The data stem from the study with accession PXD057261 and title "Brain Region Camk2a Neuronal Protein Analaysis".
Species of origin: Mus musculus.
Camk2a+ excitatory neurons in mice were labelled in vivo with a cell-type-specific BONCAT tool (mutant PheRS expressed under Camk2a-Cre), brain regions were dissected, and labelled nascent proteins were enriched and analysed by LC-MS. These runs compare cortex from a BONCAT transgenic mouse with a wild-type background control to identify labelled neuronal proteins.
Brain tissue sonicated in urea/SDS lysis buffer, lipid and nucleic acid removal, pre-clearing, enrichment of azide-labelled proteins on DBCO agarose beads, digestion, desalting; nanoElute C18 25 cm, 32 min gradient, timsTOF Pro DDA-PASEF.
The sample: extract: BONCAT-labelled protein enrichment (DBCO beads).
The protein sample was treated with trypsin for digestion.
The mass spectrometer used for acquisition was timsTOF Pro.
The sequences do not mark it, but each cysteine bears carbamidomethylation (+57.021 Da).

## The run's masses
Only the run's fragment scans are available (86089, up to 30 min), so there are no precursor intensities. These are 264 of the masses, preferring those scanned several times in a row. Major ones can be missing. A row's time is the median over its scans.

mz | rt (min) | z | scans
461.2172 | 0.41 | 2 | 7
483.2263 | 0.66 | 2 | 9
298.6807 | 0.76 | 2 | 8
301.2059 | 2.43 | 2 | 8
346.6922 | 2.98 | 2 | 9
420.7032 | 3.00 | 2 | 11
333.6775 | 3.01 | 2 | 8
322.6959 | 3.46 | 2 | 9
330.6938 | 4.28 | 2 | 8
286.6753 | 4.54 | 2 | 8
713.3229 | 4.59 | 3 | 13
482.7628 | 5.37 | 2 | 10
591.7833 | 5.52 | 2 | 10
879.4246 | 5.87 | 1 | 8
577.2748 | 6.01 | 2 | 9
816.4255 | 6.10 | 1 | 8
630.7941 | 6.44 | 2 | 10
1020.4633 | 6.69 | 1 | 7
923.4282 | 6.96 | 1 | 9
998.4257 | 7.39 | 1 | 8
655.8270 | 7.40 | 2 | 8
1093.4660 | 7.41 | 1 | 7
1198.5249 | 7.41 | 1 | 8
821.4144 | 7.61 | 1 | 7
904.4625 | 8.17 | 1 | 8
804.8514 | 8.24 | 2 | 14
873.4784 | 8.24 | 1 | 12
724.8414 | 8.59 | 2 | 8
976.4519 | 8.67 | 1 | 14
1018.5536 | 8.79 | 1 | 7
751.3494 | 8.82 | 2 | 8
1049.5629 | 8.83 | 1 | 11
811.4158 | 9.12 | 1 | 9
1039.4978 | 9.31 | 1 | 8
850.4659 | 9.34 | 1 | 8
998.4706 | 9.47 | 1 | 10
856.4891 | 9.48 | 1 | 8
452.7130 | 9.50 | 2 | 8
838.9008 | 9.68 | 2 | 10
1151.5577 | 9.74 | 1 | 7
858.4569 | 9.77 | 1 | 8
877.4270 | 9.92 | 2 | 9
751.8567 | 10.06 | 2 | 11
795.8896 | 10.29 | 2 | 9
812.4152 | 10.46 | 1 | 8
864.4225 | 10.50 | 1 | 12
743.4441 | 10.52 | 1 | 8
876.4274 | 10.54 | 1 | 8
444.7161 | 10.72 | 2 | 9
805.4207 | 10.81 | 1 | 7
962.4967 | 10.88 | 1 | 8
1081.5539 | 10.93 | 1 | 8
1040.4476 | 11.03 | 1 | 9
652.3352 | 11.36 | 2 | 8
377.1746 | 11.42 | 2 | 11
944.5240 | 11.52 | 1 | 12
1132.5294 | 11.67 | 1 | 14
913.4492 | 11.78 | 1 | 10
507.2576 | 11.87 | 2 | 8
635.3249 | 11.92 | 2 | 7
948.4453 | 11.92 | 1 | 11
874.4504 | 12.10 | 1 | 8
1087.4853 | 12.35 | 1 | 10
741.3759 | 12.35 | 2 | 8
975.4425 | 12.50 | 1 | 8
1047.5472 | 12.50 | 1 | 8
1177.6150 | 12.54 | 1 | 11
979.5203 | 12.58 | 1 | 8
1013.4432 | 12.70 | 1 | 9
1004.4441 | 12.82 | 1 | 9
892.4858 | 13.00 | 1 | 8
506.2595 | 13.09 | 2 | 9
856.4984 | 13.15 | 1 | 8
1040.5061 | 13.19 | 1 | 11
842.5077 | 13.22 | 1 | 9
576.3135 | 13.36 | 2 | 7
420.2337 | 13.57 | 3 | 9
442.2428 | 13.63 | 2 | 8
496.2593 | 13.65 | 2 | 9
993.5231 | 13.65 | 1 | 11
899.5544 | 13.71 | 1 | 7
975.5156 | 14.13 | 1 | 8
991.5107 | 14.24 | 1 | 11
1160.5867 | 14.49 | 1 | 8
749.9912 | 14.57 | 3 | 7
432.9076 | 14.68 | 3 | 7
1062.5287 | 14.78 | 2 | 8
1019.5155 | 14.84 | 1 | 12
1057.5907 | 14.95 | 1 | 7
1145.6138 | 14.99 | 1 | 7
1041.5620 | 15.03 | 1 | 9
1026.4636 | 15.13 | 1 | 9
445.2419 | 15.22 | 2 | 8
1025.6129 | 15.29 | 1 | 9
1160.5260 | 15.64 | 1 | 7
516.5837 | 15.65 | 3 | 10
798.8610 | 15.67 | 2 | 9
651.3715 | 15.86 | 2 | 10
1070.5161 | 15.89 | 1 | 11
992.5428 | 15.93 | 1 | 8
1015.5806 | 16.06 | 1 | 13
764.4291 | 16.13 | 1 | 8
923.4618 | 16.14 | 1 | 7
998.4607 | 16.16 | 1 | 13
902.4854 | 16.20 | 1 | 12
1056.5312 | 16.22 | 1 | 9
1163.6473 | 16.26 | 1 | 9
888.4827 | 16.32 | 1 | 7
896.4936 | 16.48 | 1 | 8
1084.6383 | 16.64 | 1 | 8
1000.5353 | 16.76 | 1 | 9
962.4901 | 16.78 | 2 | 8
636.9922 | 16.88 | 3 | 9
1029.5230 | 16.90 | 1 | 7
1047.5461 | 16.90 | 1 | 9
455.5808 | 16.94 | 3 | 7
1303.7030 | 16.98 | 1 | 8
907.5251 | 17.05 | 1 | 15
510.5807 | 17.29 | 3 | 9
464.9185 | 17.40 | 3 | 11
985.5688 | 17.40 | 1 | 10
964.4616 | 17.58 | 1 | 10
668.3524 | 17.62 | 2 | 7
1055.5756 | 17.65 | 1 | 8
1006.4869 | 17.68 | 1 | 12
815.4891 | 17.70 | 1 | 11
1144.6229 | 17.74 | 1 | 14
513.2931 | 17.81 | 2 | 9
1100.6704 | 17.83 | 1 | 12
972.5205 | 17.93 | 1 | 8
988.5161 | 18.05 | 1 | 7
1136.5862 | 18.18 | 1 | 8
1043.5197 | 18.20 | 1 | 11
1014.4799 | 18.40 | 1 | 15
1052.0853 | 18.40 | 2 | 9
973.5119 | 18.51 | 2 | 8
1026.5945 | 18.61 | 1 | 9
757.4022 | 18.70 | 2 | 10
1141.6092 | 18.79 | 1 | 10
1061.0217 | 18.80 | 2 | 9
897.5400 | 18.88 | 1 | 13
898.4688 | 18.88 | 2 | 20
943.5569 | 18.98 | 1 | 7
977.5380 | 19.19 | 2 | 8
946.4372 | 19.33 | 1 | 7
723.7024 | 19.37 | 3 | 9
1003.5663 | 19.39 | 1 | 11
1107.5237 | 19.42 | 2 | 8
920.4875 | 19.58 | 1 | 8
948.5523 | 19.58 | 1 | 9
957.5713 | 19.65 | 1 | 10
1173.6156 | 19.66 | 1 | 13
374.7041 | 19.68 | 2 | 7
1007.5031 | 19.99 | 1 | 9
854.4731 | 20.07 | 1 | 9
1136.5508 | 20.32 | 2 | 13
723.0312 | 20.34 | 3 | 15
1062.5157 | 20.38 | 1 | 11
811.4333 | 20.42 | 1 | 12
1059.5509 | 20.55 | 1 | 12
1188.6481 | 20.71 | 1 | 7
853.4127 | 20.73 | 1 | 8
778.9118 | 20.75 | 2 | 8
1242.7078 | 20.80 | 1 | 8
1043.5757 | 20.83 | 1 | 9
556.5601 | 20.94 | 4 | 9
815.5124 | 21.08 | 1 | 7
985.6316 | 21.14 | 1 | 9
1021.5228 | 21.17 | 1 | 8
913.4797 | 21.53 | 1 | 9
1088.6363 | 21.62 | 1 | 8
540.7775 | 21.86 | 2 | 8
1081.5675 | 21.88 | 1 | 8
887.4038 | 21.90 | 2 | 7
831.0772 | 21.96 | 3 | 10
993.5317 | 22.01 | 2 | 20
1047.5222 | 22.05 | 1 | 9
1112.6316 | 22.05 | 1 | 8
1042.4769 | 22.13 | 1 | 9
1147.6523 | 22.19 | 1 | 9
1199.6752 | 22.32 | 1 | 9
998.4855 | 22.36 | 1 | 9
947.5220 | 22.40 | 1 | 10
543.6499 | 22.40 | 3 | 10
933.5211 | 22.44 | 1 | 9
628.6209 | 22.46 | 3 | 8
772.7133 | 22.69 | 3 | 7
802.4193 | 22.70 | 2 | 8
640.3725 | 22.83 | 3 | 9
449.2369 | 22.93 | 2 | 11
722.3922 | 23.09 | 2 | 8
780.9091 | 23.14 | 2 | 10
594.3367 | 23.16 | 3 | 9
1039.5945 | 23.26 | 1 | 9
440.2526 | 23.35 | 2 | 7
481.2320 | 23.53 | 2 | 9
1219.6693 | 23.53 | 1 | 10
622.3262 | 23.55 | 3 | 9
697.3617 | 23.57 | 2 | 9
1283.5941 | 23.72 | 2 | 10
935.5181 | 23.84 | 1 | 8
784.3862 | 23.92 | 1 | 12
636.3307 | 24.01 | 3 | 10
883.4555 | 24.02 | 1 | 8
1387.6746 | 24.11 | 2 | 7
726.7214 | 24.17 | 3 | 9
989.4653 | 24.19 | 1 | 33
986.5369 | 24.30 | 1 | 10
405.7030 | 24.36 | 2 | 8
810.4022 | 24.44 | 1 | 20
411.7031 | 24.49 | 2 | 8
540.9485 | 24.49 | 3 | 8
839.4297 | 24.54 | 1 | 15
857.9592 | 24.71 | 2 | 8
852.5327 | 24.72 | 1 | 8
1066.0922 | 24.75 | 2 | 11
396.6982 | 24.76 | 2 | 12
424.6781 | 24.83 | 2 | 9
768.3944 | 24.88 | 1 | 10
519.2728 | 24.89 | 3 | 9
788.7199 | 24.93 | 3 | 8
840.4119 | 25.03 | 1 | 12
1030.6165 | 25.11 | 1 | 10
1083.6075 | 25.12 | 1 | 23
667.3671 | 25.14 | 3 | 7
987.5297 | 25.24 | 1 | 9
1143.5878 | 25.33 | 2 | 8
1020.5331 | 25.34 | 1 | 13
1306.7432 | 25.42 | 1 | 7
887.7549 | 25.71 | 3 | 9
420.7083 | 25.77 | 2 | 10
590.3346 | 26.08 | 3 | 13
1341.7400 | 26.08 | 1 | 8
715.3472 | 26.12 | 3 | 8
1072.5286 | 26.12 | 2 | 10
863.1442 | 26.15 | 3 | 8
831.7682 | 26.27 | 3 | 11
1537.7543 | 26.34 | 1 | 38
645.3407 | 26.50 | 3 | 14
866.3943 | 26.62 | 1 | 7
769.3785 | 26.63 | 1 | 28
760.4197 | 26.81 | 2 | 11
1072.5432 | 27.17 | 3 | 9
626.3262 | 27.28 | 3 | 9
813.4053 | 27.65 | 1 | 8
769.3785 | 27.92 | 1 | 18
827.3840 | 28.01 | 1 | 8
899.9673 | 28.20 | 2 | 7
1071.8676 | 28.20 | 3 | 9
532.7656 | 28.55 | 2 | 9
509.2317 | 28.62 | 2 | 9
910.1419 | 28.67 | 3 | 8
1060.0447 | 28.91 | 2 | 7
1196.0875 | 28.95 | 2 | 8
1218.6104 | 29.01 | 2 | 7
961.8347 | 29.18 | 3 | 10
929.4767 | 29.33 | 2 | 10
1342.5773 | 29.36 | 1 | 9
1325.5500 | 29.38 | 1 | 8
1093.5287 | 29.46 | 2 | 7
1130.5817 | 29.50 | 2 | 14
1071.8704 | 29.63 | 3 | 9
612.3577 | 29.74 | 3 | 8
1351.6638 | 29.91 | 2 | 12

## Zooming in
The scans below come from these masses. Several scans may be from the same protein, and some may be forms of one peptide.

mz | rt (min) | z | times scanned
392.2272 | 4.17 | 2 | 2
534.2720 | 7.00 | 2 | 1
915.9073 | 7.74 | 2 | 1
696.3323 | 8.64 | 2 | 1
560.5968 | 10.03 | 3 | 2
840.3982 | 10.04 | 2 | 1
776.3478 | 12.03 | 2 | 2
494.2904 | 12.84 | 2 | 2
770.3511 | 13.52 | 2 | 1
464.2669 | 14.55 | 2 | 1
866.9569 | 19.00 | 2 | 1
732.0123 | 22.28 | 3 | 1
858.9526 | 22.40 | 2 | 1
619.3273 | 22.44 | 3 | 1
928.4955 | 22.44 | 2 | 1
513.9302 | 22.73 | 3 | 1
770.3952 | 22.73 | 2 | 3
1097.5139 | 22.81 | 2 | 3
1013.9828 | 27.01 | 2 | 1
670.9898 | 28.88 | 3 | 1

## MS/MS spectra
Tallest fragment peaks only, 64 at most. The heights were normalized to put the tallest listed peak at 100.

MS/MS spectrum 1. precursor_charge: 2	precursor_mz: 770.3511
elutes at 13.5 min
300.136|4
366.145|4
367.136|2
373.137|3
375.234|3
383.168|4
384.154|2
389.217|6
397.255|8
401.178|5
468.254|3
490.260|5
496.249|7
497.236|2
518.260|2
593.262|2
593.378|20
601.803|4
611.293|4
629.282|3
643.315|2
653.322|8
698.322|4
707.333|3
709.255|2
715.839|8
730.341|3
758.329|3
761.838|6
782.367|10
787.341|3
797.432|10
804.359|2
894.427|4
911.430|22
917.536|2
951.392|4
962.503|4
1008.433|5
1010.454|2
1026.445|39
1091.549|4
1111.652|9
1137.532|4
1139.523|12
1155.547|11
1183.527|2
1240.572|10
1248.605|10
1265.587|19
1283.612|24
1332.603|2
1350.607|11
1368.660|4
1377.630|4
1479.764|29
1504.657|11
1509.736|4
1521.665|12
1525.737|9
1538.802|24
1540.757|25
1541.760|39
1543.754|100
Fragment matches: 375.234 = y3, 490.260 = y4, 653.322 = y5, 782.367 = y6, 1026.445 = y8, 1139.523 = y9, 1240.572 = y10, 300.136 = b3, 401.178 = b4, 629.282 = b6, 758.329 = b7, 1008.433 = y8-18, 1350.607 = y11-18, 383.168 = b4-18, 384.154 = b4-17, 496.249 = b5-18, 497.236 = b5-17, 730.341 = a7, 761.838 = precursor-17^2+
Candidate: GNQTIDEEYDSIR
Reliability: confident, 99%
From: Proton myo-inositol cotransporter (Slc2a13, Q3UHK1)

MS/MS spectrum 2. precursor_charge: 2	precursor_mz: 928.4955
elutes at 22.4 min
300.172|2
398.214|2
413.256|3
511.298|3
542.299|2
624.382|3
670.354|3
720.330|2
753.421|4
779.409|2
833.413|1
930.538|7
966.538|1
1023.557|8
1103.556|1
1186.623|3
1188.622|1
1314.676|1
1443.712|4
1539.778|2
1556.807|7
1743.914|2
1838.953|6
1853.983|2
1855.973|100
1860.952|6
Fragment matches: 398.214 = y3, 511.298 = y4, 624.382 = y5, 753.421 = y6, 966.538 = y8, 1023.557 = y9, 1186.623 = y10, 1314.676 = y11, 1443.712 = y12, 1556.807 = y13, 300.172 = b2, 413.256 = b3, 542.299 = b4, 670.354 = b5, 833.413 = b6, 1103.556 = b9, 1539.778 = y13-17, 1855.973 = precursor
Candidate: LWIEQYGNVEIINHK
Reliability: confident, 99%
From: Oxysterol-binding protein-related protein 1 (Osbpl1a, Q91XL9)

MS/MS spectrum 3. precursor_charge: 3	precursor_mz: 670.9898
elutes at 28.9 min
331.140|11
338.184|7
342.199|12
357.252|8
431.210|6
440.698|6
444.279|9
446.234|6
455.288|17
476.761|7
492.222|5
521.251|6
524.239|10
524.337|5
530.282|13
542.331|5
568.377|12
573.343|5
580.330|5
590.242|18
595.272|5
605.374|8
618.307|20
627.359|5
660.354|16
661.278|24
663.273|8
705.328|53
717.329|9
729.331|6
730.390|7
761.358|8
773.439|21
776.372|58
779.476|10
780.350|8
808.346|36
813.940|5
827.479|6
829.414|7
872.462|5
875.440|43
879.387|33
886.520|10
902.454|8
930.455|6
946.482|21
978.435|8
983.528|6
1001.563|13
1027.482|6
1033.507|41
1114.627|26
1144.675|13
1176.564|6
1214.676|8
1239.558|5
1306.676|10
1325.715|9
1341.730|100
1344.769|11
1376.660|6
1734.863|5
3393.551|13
Fragment matches: 618.307 = y4, 705.328 = y5, 776.372 = y6, 875.440 = y7, 946.482 = y8, 1033.507 = y9, 590.242 = b5, 661.278 = b6, 808.346 = b7, 879.387 = b8, 978.435 = b9, 1376.660 = b14-17, 780.350 = a7
Candidate: MQCVAAFAVSAVASQWER
Reliability: confident, 99%
From: Oxysterol-binding protein-related protein 1 (Osbpl1a, Q91XL9)
Probably mixed in: IILDLISESPIK, 2+, precursor 670.91. Ions: 357.252 = y3, 444.279 = y4, 455.288 = b4, 660.354 = y6, 773.439 = y7, 886.520 = y8

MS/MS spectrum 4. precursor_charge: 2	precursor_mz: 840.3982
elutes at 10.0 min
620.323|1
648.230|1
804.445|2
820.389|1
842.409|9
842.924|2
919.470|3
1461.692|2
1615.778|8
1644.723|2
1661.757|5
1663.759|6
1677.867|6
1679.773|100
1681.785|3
Fragment matches: 620.323 = y5, 804.445 = y7, 919.470 = y8, 1461.692 = y13, 648.230 = b6, 1679.773 = precursor
Candidate: AM(ox)ENGEIDLASEEKK
Reliability: probable, 90%
From: Oxysterol-binding protein-related protein 1 (Osbpl1a, Q91XL9)

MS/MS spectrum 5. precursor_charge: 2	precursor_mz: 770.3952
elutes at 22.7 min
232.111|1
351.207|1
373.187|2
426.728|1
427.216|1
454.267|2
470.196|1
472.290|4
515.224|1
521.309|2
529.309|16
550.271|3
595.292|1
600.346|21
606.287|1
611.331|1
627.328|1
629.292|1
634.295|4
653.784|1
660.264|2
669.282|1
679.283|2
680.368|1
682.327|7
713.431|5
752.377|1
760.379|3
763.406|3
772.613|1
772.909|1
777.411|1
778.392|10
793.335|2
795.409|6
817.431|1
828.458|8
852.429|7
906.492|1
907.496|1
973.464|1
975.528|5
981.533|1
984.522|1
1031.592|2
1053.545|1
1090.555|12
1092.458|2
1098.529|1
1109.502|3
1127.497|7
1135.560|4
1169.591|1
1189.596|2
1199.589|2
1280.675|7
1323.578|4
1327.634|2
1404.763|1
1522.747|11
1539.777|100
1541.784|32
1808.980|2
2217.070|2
Fragment matches: 351.207 = y3, 521.309 = y5, 778.392 = y7, 906.492 = y8, 1053.545 = y9, 1280.675 = y11, 373.187 = b3, 634.295 = b5, 1189.596 = b10, 595.292 = b10^2+, 232.111 = a2, 1539.777 = precursor, 907.496 = y8 isotope
Candidate: CVLNFKPCGLFGK
Reliability: probable, 90%
From: Oxysterol-binding protein-related protein 1 (Osbpl1a, Q91XL9)

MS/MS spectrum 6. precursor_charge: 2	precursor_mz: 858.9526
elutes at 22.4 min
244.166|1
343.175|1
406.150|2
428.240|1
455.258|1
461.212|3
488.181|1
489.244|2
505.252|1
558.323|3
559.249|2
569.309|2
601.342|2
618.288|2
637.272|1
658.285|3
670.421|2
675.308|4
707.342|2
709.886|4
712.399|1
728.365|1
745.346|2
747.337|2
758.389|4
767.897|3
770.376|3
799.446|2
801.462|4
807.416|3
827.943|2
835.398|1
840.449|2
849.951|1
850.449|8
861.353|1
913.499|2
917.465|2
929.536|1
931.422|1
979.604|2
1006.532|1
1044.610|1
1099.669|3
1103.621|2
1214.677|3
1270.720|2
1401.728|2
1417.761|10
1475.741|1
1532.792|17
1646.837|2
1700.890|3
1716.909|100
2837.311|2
Fragment matches: 244.166 = y2, 670.421 = y6, 801.462 = y7, 929.536 = y8, 1417.761 = y13, 1532.792 = y14, 618.288 = b6, 675.308 = b7, 758.389 = y14-17^2+, 658.285 = b7-17, 770.376 = b8-18, 728.365 = b14-18^2+, 849.951 = precursor-18^2+, 850.449 = precursor-17^2+, 1716.909 = precursor
Candidate: ALDFGNGLQMLGQKPK
Reliability: confident, 99%
From: Fatty acid CoA ligase Acsl3 (Acsl3, Q9CZW4)

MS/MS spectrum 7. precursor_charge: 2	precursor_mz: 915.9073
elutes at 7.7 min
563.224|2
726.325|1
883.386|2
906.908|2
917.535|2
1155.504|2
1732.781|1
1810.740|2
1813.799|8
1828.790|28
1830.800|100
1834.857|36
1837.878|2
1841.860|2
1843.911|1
Fragment matches: 1155.504 = y14, 563.224 = b5, 906.908 = precursor-18^2+, 1830.800 = precursor
Candidate: (pyro)-QHGEQLGGGGSGGGGYNTSK
Reliability: possible, 60%
From: Pumilio homolog 1 (Pum1, Q80U78), if the peptide is right

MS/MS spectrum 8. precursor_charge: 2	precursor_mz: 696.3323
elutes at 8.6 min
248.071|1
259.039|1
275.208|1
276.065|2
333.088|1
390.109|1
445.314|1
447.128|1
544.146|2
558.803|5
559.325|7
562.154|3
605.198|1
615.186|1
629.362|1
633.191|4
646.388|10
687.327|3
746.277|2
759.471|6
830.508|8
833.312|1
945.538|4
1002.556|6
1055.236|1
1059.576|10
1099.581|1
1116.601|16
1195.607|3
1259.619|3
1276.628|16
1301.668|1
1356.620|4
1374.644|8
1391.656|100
Fragment matches: 275.208 = y2, 445.314 = y4, 646.388 = y6, 759.471 = y7, 830.508 = y8, 945.538 = y9, 1002.556 = y10, 1059.576 = y11, 1116.601 = y12, 558.803 = y12^2+, 1276.628 = y13, 276.065 = b2, 333.088 = b3, 390.109 = b4, 447.128 = b5, 562.154 = b6, 633.191 = b7, 746.277 = b8, 833.312 = b9, 629.362 = y6-17, 1099.581 = y12-17, 1259.619 = y13-17, 544.146 = b6-18, 615.186 = b7-18, 248.071 = a2, 605.198 = a7, 687.327 = precursor-18^2+, 1391.656 = precursor
Candidate: DCGGGDALSNGIKK
Reliability: confident, 99%
From: Oxysterol-binding protein-related protein 1 (Osbpl1a, Q91XL9)

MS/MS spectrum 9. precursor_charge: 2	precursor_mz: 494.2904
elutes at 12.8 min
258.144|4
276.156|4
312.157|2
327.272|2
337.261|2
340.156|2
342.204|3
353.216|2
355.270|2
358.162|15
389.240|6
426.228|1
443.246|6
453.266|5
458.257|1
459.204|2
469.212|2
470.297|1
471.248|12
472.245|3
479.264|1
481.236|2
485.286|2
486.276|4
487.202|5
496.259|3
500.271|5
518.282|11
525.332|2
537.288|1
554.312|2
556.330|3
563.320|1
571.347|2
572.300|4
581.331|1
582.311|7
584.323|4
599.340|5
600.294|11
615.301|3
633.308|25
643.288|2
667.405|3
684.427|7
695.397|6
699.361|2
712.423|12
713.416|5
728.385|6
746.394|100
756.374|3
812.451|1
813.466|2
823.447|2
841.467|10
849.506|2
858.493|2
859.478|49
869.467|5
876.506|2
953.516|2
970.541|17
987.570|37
Fragment matches: 276.156 = y2, 389.240 = y3, 518.282 = y4, 633.308 = y5, 746.394 = y6, 859.478 = y7, 355.270 = b3, 470.297 = b4, 599.340 = b5, 712.423 = b6, 841.467 = b7, 258.144 = y2-18, 500.271 = y4-18, 615.301 = y5-18, 728.385 = y6-18, 337.261 = b3-18, 453.266 = b4-17, 581.331 = b5-18, 582.311 = b5-17, 695.397 = b6-17, 327.272 = a3, 571.347 = a5, 684.427 = a6, 813.466 = a7, 485.286 = precursor-18^2+, 987.570 = precursor, 342.204 = int(ILD), 358.162 = int(LDE), 471.248 = int(ILDE), 487.202 = int(DELE)
Candidate: KILDELEK
Reliability: confident, 99%
From: Ganglioside-induced differentiation-associated protein 1 (Gdap1, O88741)

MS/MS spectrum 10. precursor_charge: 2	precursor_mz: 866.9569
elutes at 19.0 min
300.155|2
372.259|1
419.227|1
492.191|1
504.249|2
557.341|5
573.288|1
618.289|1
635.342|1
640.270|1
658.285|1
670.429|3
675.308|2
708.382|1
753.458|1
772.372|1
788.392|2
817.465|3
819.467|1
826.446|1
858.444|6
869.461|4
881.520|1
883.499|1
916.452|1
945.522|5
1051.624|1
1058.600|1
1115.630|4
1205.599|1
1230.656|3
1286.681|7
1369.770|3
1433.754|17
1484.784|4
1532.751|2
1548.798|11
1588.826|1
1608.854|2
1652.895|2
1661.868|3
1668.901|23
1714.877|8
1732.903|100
Relative to scan 6, the neutral mass is about 16.01 Da heavier. The peaks in common include scan 6's b6, b7 and y6. Moved by the same mass: scan 6's y7 to 817.465, y13 to 1433.754, y14 to 1548.798.
Fragment matches: 372.259 = y3, 557.341 = y5, 670.429 = y6, 817.465 = y7, 945.522 = y8, 1058.600 = y9, 1115.630 = y10, 1286.681 = y12, 1433.754 = y13, 1548.798 = y14, 1661.868 = y15, 300.155 = b3, 504.249 = b5, 618.289 = b6, 675.308 = b7, 788.392 = b8, 916.452 = b9, 753.458 = y7-64, 881.520 = y8-64, 1051.624 = y10-64, 635.342 = y12-17^2+, 1484.784 = y14-64, 658.285 = b7-17, 858.444 = precursor-17^2+, 1732.903 = precursor
Candidate: ALDFGNGLQM(ox)LGQKPK
Reliability: confident, 99%
From: Fatty acid CoA ligase Acsl3 (Acsl3, Q9CZW4)

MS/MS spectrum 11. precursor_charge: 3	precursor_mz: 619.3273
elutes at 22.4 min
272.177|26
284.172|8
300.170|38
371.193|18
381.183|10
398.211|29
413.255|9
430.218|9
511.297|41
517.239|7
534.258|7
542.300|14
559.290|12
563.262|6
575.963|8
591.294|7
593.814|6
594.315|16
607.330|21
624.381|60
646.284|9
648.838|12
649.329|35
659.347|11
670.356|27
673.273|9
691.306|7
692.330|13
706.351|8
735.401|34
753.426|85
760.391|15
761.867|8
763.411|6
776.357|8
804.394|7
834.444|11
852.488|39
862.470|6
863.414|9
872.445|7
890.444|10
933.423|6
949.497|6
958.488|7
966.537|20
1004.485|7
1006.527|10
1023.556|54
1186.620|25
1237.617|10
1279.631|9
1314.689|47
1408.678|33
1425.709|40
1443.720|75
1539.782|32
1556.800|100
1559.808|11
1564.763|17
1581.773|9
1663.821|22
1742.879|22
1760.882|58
The same neutral mass as scan 2, at another charge and at about the same time. Recurring here: that scan's y5, y6, y8, y9, y10, y11, y12 and y13.
Fragment matches: 284.172 = y2, 398.211 = y3, 511.297 = y4, 624.381 = y5, 753.426 = y6, 852.488 = y7, 966.537 = y8, 1023.556 = y9, 1186.620 = y10, 593.814 = y10^2+, 1314.689 = y11, 1443.720 = y12, 1556.800 = y13, 1742.879 = y14, 300.170 = b2, 413.255 = b3, 542.300 = b4, 670.356 = b5, 890.444 = b7, 1004.485 = b8, 381.183 = y3-17, 949.497 = y8-17, 1006.527 = y9-17, 648.838 = y11-18^2+, 649.329 = y11-17^2+, 1425.709 = y12-18, 1539.782 = y13-17, 272.177 = a2, 371.193 = int(IEQ), 534.258 = int(IEQY)
Candidate: LWIEQYGNVEIINHK
Reliability: confident, 99%
From: Oxysterol-binding protein-related protein 1 (Osbpl1a, Q91XL9)

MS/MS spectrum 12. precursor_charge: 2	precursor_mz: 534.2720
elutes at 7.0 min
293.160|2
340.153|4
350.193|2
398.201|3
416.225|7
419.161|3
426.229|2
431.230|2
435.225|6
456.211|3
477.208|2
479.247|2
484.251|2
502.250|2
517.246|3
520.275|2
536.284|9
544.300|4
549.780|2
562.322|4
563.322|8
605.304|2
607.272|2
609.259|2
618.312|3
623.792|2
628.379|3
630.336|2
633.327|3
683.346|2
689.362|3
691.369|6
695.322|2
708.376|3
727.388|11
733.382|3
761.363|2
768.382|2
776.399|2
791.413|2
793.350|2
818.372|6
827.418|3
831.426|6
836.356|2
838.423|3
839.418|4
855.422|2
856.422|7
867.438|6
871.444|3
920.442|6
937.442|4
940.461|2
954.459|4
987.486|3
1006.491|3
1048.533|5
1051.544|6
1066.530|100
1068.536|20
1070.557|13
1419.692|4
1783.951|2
Fragment matches: 633.327 = y5, 867.438 = y7, 954.459 = y8, 435.225 = b4, 937.442 = y8-17
Candidate: LSAYYPPEK
Reliability: possible, 40%
From: Cystine/glutamate transporter (Slc7a11, A0A0B4J1P7), if the peptide is right

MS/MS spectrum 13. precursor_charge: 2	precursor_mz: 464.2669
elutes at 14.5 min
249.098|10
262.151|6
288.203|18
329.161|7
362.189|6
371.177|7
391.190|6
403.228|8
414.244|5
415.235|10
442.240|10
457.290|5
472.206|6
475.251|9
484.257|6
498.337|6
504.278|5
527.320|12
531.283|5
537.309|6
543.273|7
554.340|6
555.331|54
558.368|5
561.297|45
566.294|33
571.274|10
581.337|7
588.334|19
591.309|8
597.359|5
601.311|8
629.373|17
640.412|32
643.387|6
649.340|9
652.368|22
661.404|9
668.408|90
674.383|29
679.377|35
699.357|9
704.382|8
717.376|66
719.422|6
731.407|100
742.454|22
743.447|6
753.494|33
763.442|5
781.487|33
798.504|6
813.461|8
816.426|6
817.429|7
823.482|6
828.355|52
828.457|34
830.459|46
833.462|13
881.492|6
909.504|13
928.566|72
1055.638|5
Fragment matches: 262.151 = y2, 391.190 = y3, 504.278 = y4, 561.297 = y5, 674.383 = y6, 731.407 = y7, 828.457 = y8
Candidate: VPGLGLESR
Reliability: confident, 99%
From: Protein capicua homolog (Cic, Q924A2)

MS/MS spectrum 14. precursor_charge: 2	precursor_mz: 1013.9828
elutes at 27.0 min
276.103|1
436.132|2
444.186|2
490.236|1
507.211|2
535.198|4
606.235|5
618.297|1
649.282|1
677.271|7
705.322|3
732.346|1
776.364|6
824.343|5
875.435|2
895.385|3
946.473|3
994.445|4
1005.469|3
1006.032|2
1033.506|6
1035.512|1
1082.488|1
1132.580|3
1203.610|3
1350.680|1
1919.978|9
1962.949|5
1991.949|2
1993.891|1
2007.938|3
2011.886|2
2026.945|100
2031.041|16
Against scan 3, this peptide measures about 16.00 Da heavier. The peaks in common include scan 3's y4, y5, y6, y7, y8 and y9. Shifted by that mass: scan 3's b5 to 606.235, b6 to 677.271, b7 to 824.343, b8 to 895.385, b9 to 994.445.
Fragment matches: 490.236 = y3, 618.297 = y4, 705.322 = y5, 776.364 = y6, 875.435 = y7, 946.473 = y8, 1033.506 = y9, 1132.580 = y10, 1203.610 = y11, 1350.680 = y12, 276.103 = b2, 436.132 = b3, 535.198 = b4, 606.235 = b5, 677.271 = b6, 824.343 = b7, 895.385 = b8, 994.445 = b9, 649.282 = a6, 1005.469 = precursor-17^2+, 2026.945 = precursor, 444.186 = int(QWE)
Candidate: M(ox)QCVAAFAVSAVASQWER
Reliability: confident, 99%
From: Oxysterol-binding protein-related protein 1 (Osbpl1a, Q91XL9)

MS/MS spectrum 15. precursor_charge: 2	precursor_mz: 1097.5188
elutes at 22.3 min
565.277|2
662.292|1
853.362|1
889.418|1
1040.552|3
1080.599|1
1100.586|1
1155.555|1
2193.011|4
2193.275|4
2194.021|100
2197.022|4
Fragment matches: 1040.552 = y9, 1155.555 = y10, 889.418 = y15^2+, 853.362 = b6, 2194.021 = precursor
Candidate: WTECLYSVDPATFDAYKK
Reliability: possible, 60%
From: Oxysterol-binding protein-related protein 1 (Osbpl1a, Q91XL9), if the peptide is right

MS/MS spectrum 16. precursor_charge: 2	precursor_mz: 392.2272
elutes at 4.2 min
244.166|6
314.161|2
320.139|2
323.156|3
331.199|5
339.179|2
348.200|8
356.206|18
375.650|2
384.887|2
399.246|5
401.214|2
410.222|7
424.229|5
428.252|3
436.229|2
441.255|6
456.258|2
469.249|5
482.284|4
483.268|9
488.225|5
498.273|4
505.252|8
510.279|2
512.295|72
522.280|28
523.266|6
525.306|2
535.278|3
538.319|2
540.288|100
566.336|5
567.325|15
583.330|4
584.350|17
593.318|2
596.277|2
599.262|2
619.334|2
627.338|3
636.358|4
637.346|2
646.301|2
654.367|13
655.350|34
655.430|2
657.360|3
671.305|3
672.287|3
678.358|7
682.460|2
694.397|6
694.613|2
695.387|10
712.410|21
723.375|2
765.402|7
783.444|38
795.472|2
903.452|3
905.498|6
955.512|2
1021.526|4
Fragment matches: 244.166 = y2, 331.199 = y3, 428.252 = y4, 584.350 = y5, 712.410 = y6, 356.206 = b3, 540.288 = b5, 637.346 = b6, 566.336 = y5-18, 567.325 = y5-17, 694.397 = y6-18, 695.387 = y6-17, 348.200 = y6-17^2+, 339.179 = b3-17, 436.229 = b4-17, 522.280 = b5-18, 523.266 = b5-17, 619.334 = b6-18, 512.295 = a5, 783.444 = precursor
Candidate: AQRPSPK
Reliability: confident, 99%
From: Protein capicua homolog (Cic, Q924A2)

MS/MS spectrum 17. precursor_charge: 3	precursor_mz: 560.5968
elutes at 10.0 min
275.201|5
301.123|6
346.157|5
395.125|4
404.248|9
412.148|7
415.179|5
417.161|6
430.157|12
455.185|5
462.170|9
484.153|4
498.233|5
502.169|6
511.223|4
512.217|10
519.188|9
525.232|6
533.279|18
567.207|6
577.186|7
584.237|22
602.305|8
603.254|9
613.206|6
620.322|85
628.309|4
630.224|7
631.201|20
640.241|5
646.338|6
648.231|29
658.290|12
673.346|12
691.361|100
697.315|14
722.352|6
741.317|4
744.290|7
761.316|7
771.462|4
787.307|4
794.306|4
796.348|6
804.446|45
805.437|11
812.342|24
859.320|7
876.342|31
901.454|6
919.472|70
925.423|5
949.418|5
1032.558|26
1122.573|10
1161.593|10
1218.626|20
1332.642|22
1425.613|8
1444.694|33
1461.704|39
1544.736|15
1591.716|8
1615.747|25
The same neutral mass as scan 4, in a different charge state and at about the same time. The peaks in common include that scan's b6, y5, y7, y8 and y13.
Fragment matches: 404.248 = y3, 620.322 = y5, 691.361 = y6, 804.446 = y7, 919.472 = y8, 1032.558 = y9, 1161.593 = y10, 1218.626 = y11, 1332.642 = y12, 1461.704 = y13, 462.170 = b4, 519.188 = b5, 648.231 = b6, 761.316 = b7, 876.342 = b8, 602.305 = y5-18, 673.346 = y6-18, 901.454 = y8-18, 1444.694 = y13-17, 722.352 = y13-18^2+, 1544.736 = y14-64, 1591.716 = y14-17, 796.348 = y14-17^2+, 455.185 = b5-64, 502.169 = b5-17, 630.224 = b6-18, 631.201 = b6-17, 697.315 = b7-64, 744.290 = b7-17, 812.342 = b8-64, 859.320 = b8-17, 925.423 = b9-64, 415.179 = int(GEID), 417.161 = int(ASEE), 430.157 = int(ENGE)
Candidate: AM(ox)ENGEIDLASEEKK
Reliability: confident, 99%
From: Oxysterol-binding protein-related protein 1 (Osbpl1a, Q91XL9)

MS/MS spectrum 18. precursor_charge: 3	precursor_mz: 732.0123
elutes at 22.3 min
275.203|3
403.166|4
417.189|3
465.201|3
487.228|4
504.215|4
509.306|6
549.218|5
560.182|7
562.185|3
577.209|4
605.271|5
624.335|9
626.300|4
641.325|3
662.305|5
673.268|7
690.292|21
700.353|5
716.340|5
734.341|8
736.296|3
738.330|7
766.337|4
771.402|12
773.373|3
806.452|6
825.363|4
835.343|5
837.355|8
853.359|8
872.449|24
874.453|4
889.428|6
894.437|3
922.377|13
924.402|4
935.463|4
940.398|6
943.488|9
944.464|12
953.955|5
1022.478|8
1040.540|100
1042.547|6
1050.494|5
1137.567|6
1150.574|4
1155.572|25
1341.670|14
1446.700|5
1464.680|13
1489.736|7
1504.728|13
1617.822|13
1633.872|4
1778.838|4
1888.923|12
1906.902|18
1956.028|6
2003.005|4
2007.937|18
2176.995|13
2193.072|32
Fragment matches: 275.203 = y2, 509.306 = y4, 624.335 = y5, 771.402 = y6, 872.449 = y7, 943.488 = y8, 1040.540 = y9, 1155.572 = y10, 1341.670 = y12, 1504.728 = y13, 1617.822 = y14, 889.428 = y15^2+, 1906.902 = y16, 953.955 = y16^2+, 2007.937 = y17, 577.209 = b4, 690.292 = b5, 853.359 = b6, 940.398 = b7, 1137.567 = y10-18, 835.343 = b6-18, 922.377 = b7-18, 825.363 = a6, 403.166 = int(ECL), 465.201 = int(YSVD), 504.215 = int(TECL)
Candidate: WTECLYSVDPATFDAYKK
Reliability: confident, 99%
From: Oxysterol-binding protein-related protein 1 (Osbpl1a, Q91XL9)

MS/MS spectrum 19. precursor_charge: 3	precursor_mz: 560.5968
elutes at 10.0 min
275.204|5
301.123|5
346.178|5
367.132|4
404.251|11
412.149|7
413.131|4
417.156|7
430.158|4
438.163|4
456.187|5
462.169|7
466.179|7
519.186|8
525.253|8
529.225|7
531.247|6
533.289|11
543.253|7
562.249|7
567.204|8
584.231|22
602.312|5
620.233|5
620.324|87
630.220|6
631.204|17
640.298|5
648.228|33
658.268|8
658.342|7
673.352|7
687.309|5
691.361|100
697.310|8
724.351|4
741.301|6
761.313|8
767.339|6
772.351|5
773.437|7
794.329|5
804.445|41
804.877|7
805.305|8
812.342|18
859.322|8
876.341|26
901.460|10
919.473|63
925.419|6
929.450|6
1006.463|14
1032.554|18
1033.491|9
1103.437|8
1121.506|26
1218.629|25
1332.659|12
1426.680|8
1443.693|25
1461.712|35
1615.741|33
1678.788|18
Same precursor as scan 17 and at about the same time. Recurring here: scan 17's y5, y6, y7, y8, y9, y11, y12 and y13.
Fragment matches: 275.204 = y2, 404.251 = y3, 533.289 = y4, 620.324 = y5, 691.361 = y6, 346.178 = y6^2+, 804.445 = y7, 919.473 = y8, 1032.554 = y9, 1218.629 = y11, 1332.659 = y12, 1461.712 = y13, 804.877 = y14^2+, 462.169 = b4, 519.186 = b5, 648.228 = b6, 761.313 = b7, 876.341 = b8, 767.339 = b14^2+, 602.312 = y5-18, 673.352 = y6-18, 901.460 = y8-18, 1443.693 = y13-18, 584.231 = b6-64, 630.220 = b6-18, 631.204 = b6-17, 697.310 = b7-64, 812.342 = b8-64, 859.322 = b8-17, 925.419 = b9-64, 620.233 = a6, 430.158 = int(ENGE)
Candidate: AM(ox)ENGEIDLASEEKK
Reliability: confident, 99%
From: Oxysterol-binding protein-related protein 1 (Osbpl1a, Q91XL9)

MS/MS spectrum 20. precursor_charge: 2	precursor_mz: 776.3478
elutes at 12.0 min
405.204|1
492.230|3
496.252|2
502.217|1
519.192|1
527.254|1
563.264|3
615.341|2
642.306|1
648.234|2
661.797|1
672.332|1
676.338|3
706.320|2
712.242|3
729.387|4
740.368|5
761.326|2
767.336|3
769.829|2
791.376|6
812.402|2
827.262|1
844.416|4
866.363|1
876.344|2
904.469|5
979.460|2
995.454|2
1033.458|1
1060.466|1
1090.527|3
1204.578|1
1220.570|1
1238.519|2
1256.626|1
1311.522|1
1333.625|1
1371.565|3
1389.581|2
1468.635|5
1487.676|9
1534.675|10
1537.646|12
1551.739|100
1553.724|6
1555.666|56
Against scan 17, this peptide measures about 128.09 Da lighter. The peaks in common include scan 17's b5, b6, b7 and b8. Shifted by that mass: that scan's y5 to 492.230 (y4 here), y6 to 563.264 (y5 here), y8 to 791.376 (y7 here), y9 to 904.469 (y8 here), y11 to 1090.527 (y10 here).
Fragment matches: 405.204 = y3, 492.230 = y4, 563.264 = y5, 676.338 = y6, 791.376 = y7, 904.469 = y8, 1090.527 = y10, 1204.578 = y11, 1333.625 = y12, 519.192 = b5, 648.234 = b6, 761.326 = b7, 876.344 = b8, 1060.466 = b10, 767.336 = precursor-18^2+
Candidate: AM(ox)ENGEIDLASEEK
Reliability: probable, 90%
From: Oxysterol-binding protein-related protein 1 (Osbpl1a, Q91XL9)

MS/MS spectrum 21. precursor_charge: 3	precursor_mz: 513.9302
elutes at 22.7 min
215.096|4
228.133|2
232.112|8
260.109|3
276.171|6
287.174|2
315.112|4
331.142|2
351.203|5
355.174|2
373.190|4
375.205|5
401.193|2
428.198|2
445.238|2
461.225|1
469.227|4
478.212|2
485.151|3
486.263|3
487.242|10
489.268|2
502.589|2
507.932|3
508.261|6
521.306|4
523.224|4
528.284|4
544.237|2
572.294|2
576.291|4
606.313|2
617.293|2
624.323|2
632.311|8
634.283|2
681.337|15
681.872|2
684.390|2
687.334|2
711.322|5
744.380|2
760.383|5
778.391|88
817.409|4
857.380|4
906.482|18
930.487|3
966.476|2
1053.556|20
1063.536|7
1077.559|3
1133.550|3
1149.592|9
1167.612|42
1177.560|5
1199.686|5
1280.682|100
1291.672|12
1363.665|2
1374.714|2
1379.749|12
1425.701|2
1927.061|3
Same neutral mass as scan 5, at another charge and at about the same time. The peaks in common include scan 5's b3, y3, y5, y7, y8, y9 and y11.
Fragment matches: 351.203 = y3, 521.306 = y5, 681.337 = y6, 778.391 = y7, 906.482 = y8, 1053.556 = y9, 1167.612 = y10, 1280.682 = y11, 1379.749 = y12, 260.109 = b2, 373.190 = b3, 445.238 = y8-17^2+, 681.872 = y12-17^2+, 469.227 = b4-18, 744.380 = b6-18, 232.112 = a2, 507.932 = precursor-18^3+, 508.261 = precursor-17^3+, 228.133 = int(LN), 276.171 = int(FK), 315.112 = int(PCG), 331.142 = int(CGL), 375.205 = int(LNF), 428.198 = int(PCGL), 478.212 = int(CGLF)
Candidate: CVLNFKPCGLFGK
Reliability: confident, 99%
From: Oxysterol-binding protein-related protein 1 (Osbpl1a, Q91XL9)

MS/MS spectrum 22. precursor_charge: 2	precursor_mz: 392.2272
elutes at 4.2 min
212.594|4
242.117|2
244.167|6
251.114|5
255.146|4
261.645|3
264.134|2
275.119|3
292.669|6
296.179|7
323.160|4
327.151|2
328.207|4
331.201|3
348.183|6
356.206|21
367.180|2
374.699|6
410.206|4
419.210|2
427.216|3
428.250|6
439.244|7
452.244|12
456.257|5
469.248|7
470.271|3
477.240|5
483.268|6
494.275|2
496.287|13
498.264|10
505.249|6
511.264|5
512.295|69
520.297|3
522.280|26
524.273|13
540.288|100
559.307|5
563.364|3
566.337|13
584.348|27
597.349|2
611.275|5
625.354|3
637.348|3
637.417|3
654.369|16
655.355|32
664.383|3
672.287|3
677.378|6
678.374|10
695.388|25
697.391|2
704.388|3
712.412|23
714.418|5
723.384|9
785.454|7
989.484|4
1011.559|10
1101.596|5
The same precursor as scan 16 and at about the same time. The peaks in common include scan 16's b3, b5, b6, y2, y3, y4, y5 and y6.
Fragment matches: 244.167 = y2, 331.201 = y3, 428.250 = y4, 584.348 = y5, 712.412 = y6, 356.206 = b3, 540.288 = b5, 637.348 = b6, 566.337 = y5-18, 695.388 = y6-17, 522.280 = b5-18, 261.645 = b5-18^2+, 328.207 = a3, 512.295 = a5
Candidate: AQRPSPK
Reliability: confident, 99%
From: Protein capicua homolog (Cic, Q924A2)

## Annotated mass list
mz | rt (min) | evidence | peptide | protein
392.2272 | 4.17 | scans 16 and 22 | AQRPSPK | Cic
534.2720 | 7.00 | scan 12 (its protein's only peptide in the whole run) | LSAYYPPEK (only a guess) | Slc7a11, if the peptide is right (rests on one peptide)
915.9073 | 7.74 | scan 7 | (pyro)-QHGEQLGGGGSGGGGYNTSK (uncertain) | Pum1, if the peptide is right
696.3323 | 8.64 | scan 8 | DCGGGDALSNGIKK | Osbpl1a
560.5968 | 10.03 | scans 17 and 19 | AM(ox)ENGEIDLASEEKK | Osbpl1a
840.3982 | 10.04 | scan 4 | AM(ox)ENGEIDLASEEKK | Osbpl1a
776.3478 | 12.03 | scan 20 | AM(ox)ENGEIDLASEEK | Osbpl1a
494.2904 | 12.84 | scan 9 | KILDELEK | Gdap1
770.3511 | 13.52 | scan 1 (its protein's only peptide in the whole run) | GNQTIDEEYDSIR | Slc2a13 (rests on one peptide)
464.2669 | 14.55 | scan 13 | VPGLGLESR | Cic
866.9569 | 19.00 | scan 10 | ALDFGNGLQM(ox)LGQKPK | Acsl3
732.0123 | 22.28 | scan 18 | WTECLYSVDPATFDAYKK | Osbpl1a
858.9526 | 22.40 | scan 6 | ALDFGNGLQMLGQKPK | Acsl3
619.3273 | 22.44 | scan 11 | LWIEQYGNVEIINHK | Osbpl1a
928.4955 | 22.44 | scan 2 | LWIEQYGNVEIINHK | Osbpl1a
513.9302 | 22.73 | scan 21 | CVLNFKPCGLFGK | Osbpl1a
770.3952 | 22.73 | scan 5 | CVLNFKPCGLFGK | Osbpl1a
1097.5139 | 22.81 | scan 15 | WTECLYSVDPATFDAYKK (uncertain) | Osbpl1a, if the peptide is right
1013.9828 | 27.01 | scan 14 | M(ox)QCVAAFAVSAVASQWER | Osbpl1a
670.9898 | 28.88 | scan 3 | MQCVAAFAVSAVASQWER | Osbpl1a

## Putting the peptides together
- Scans 2, 3, 4, 5, 8, 11, 14, 17, 18, 19, 20 and 21: 7 peptides of Oxysterol-binding protein-related protein 1 (Osbpl1a, Q91XL9). These scans cover residues 519-532, 603-620, 720-734, 739-751, 775-792 and 880-894 of its 950 residues. Scan 15 may belong here too.
- Scans 13, 16 and 22: 2 peptides of Protein capicua homolog (Cic, Q924A2). These scans cover residues 2071-2077 and 2179-2187 of its 2510 residues.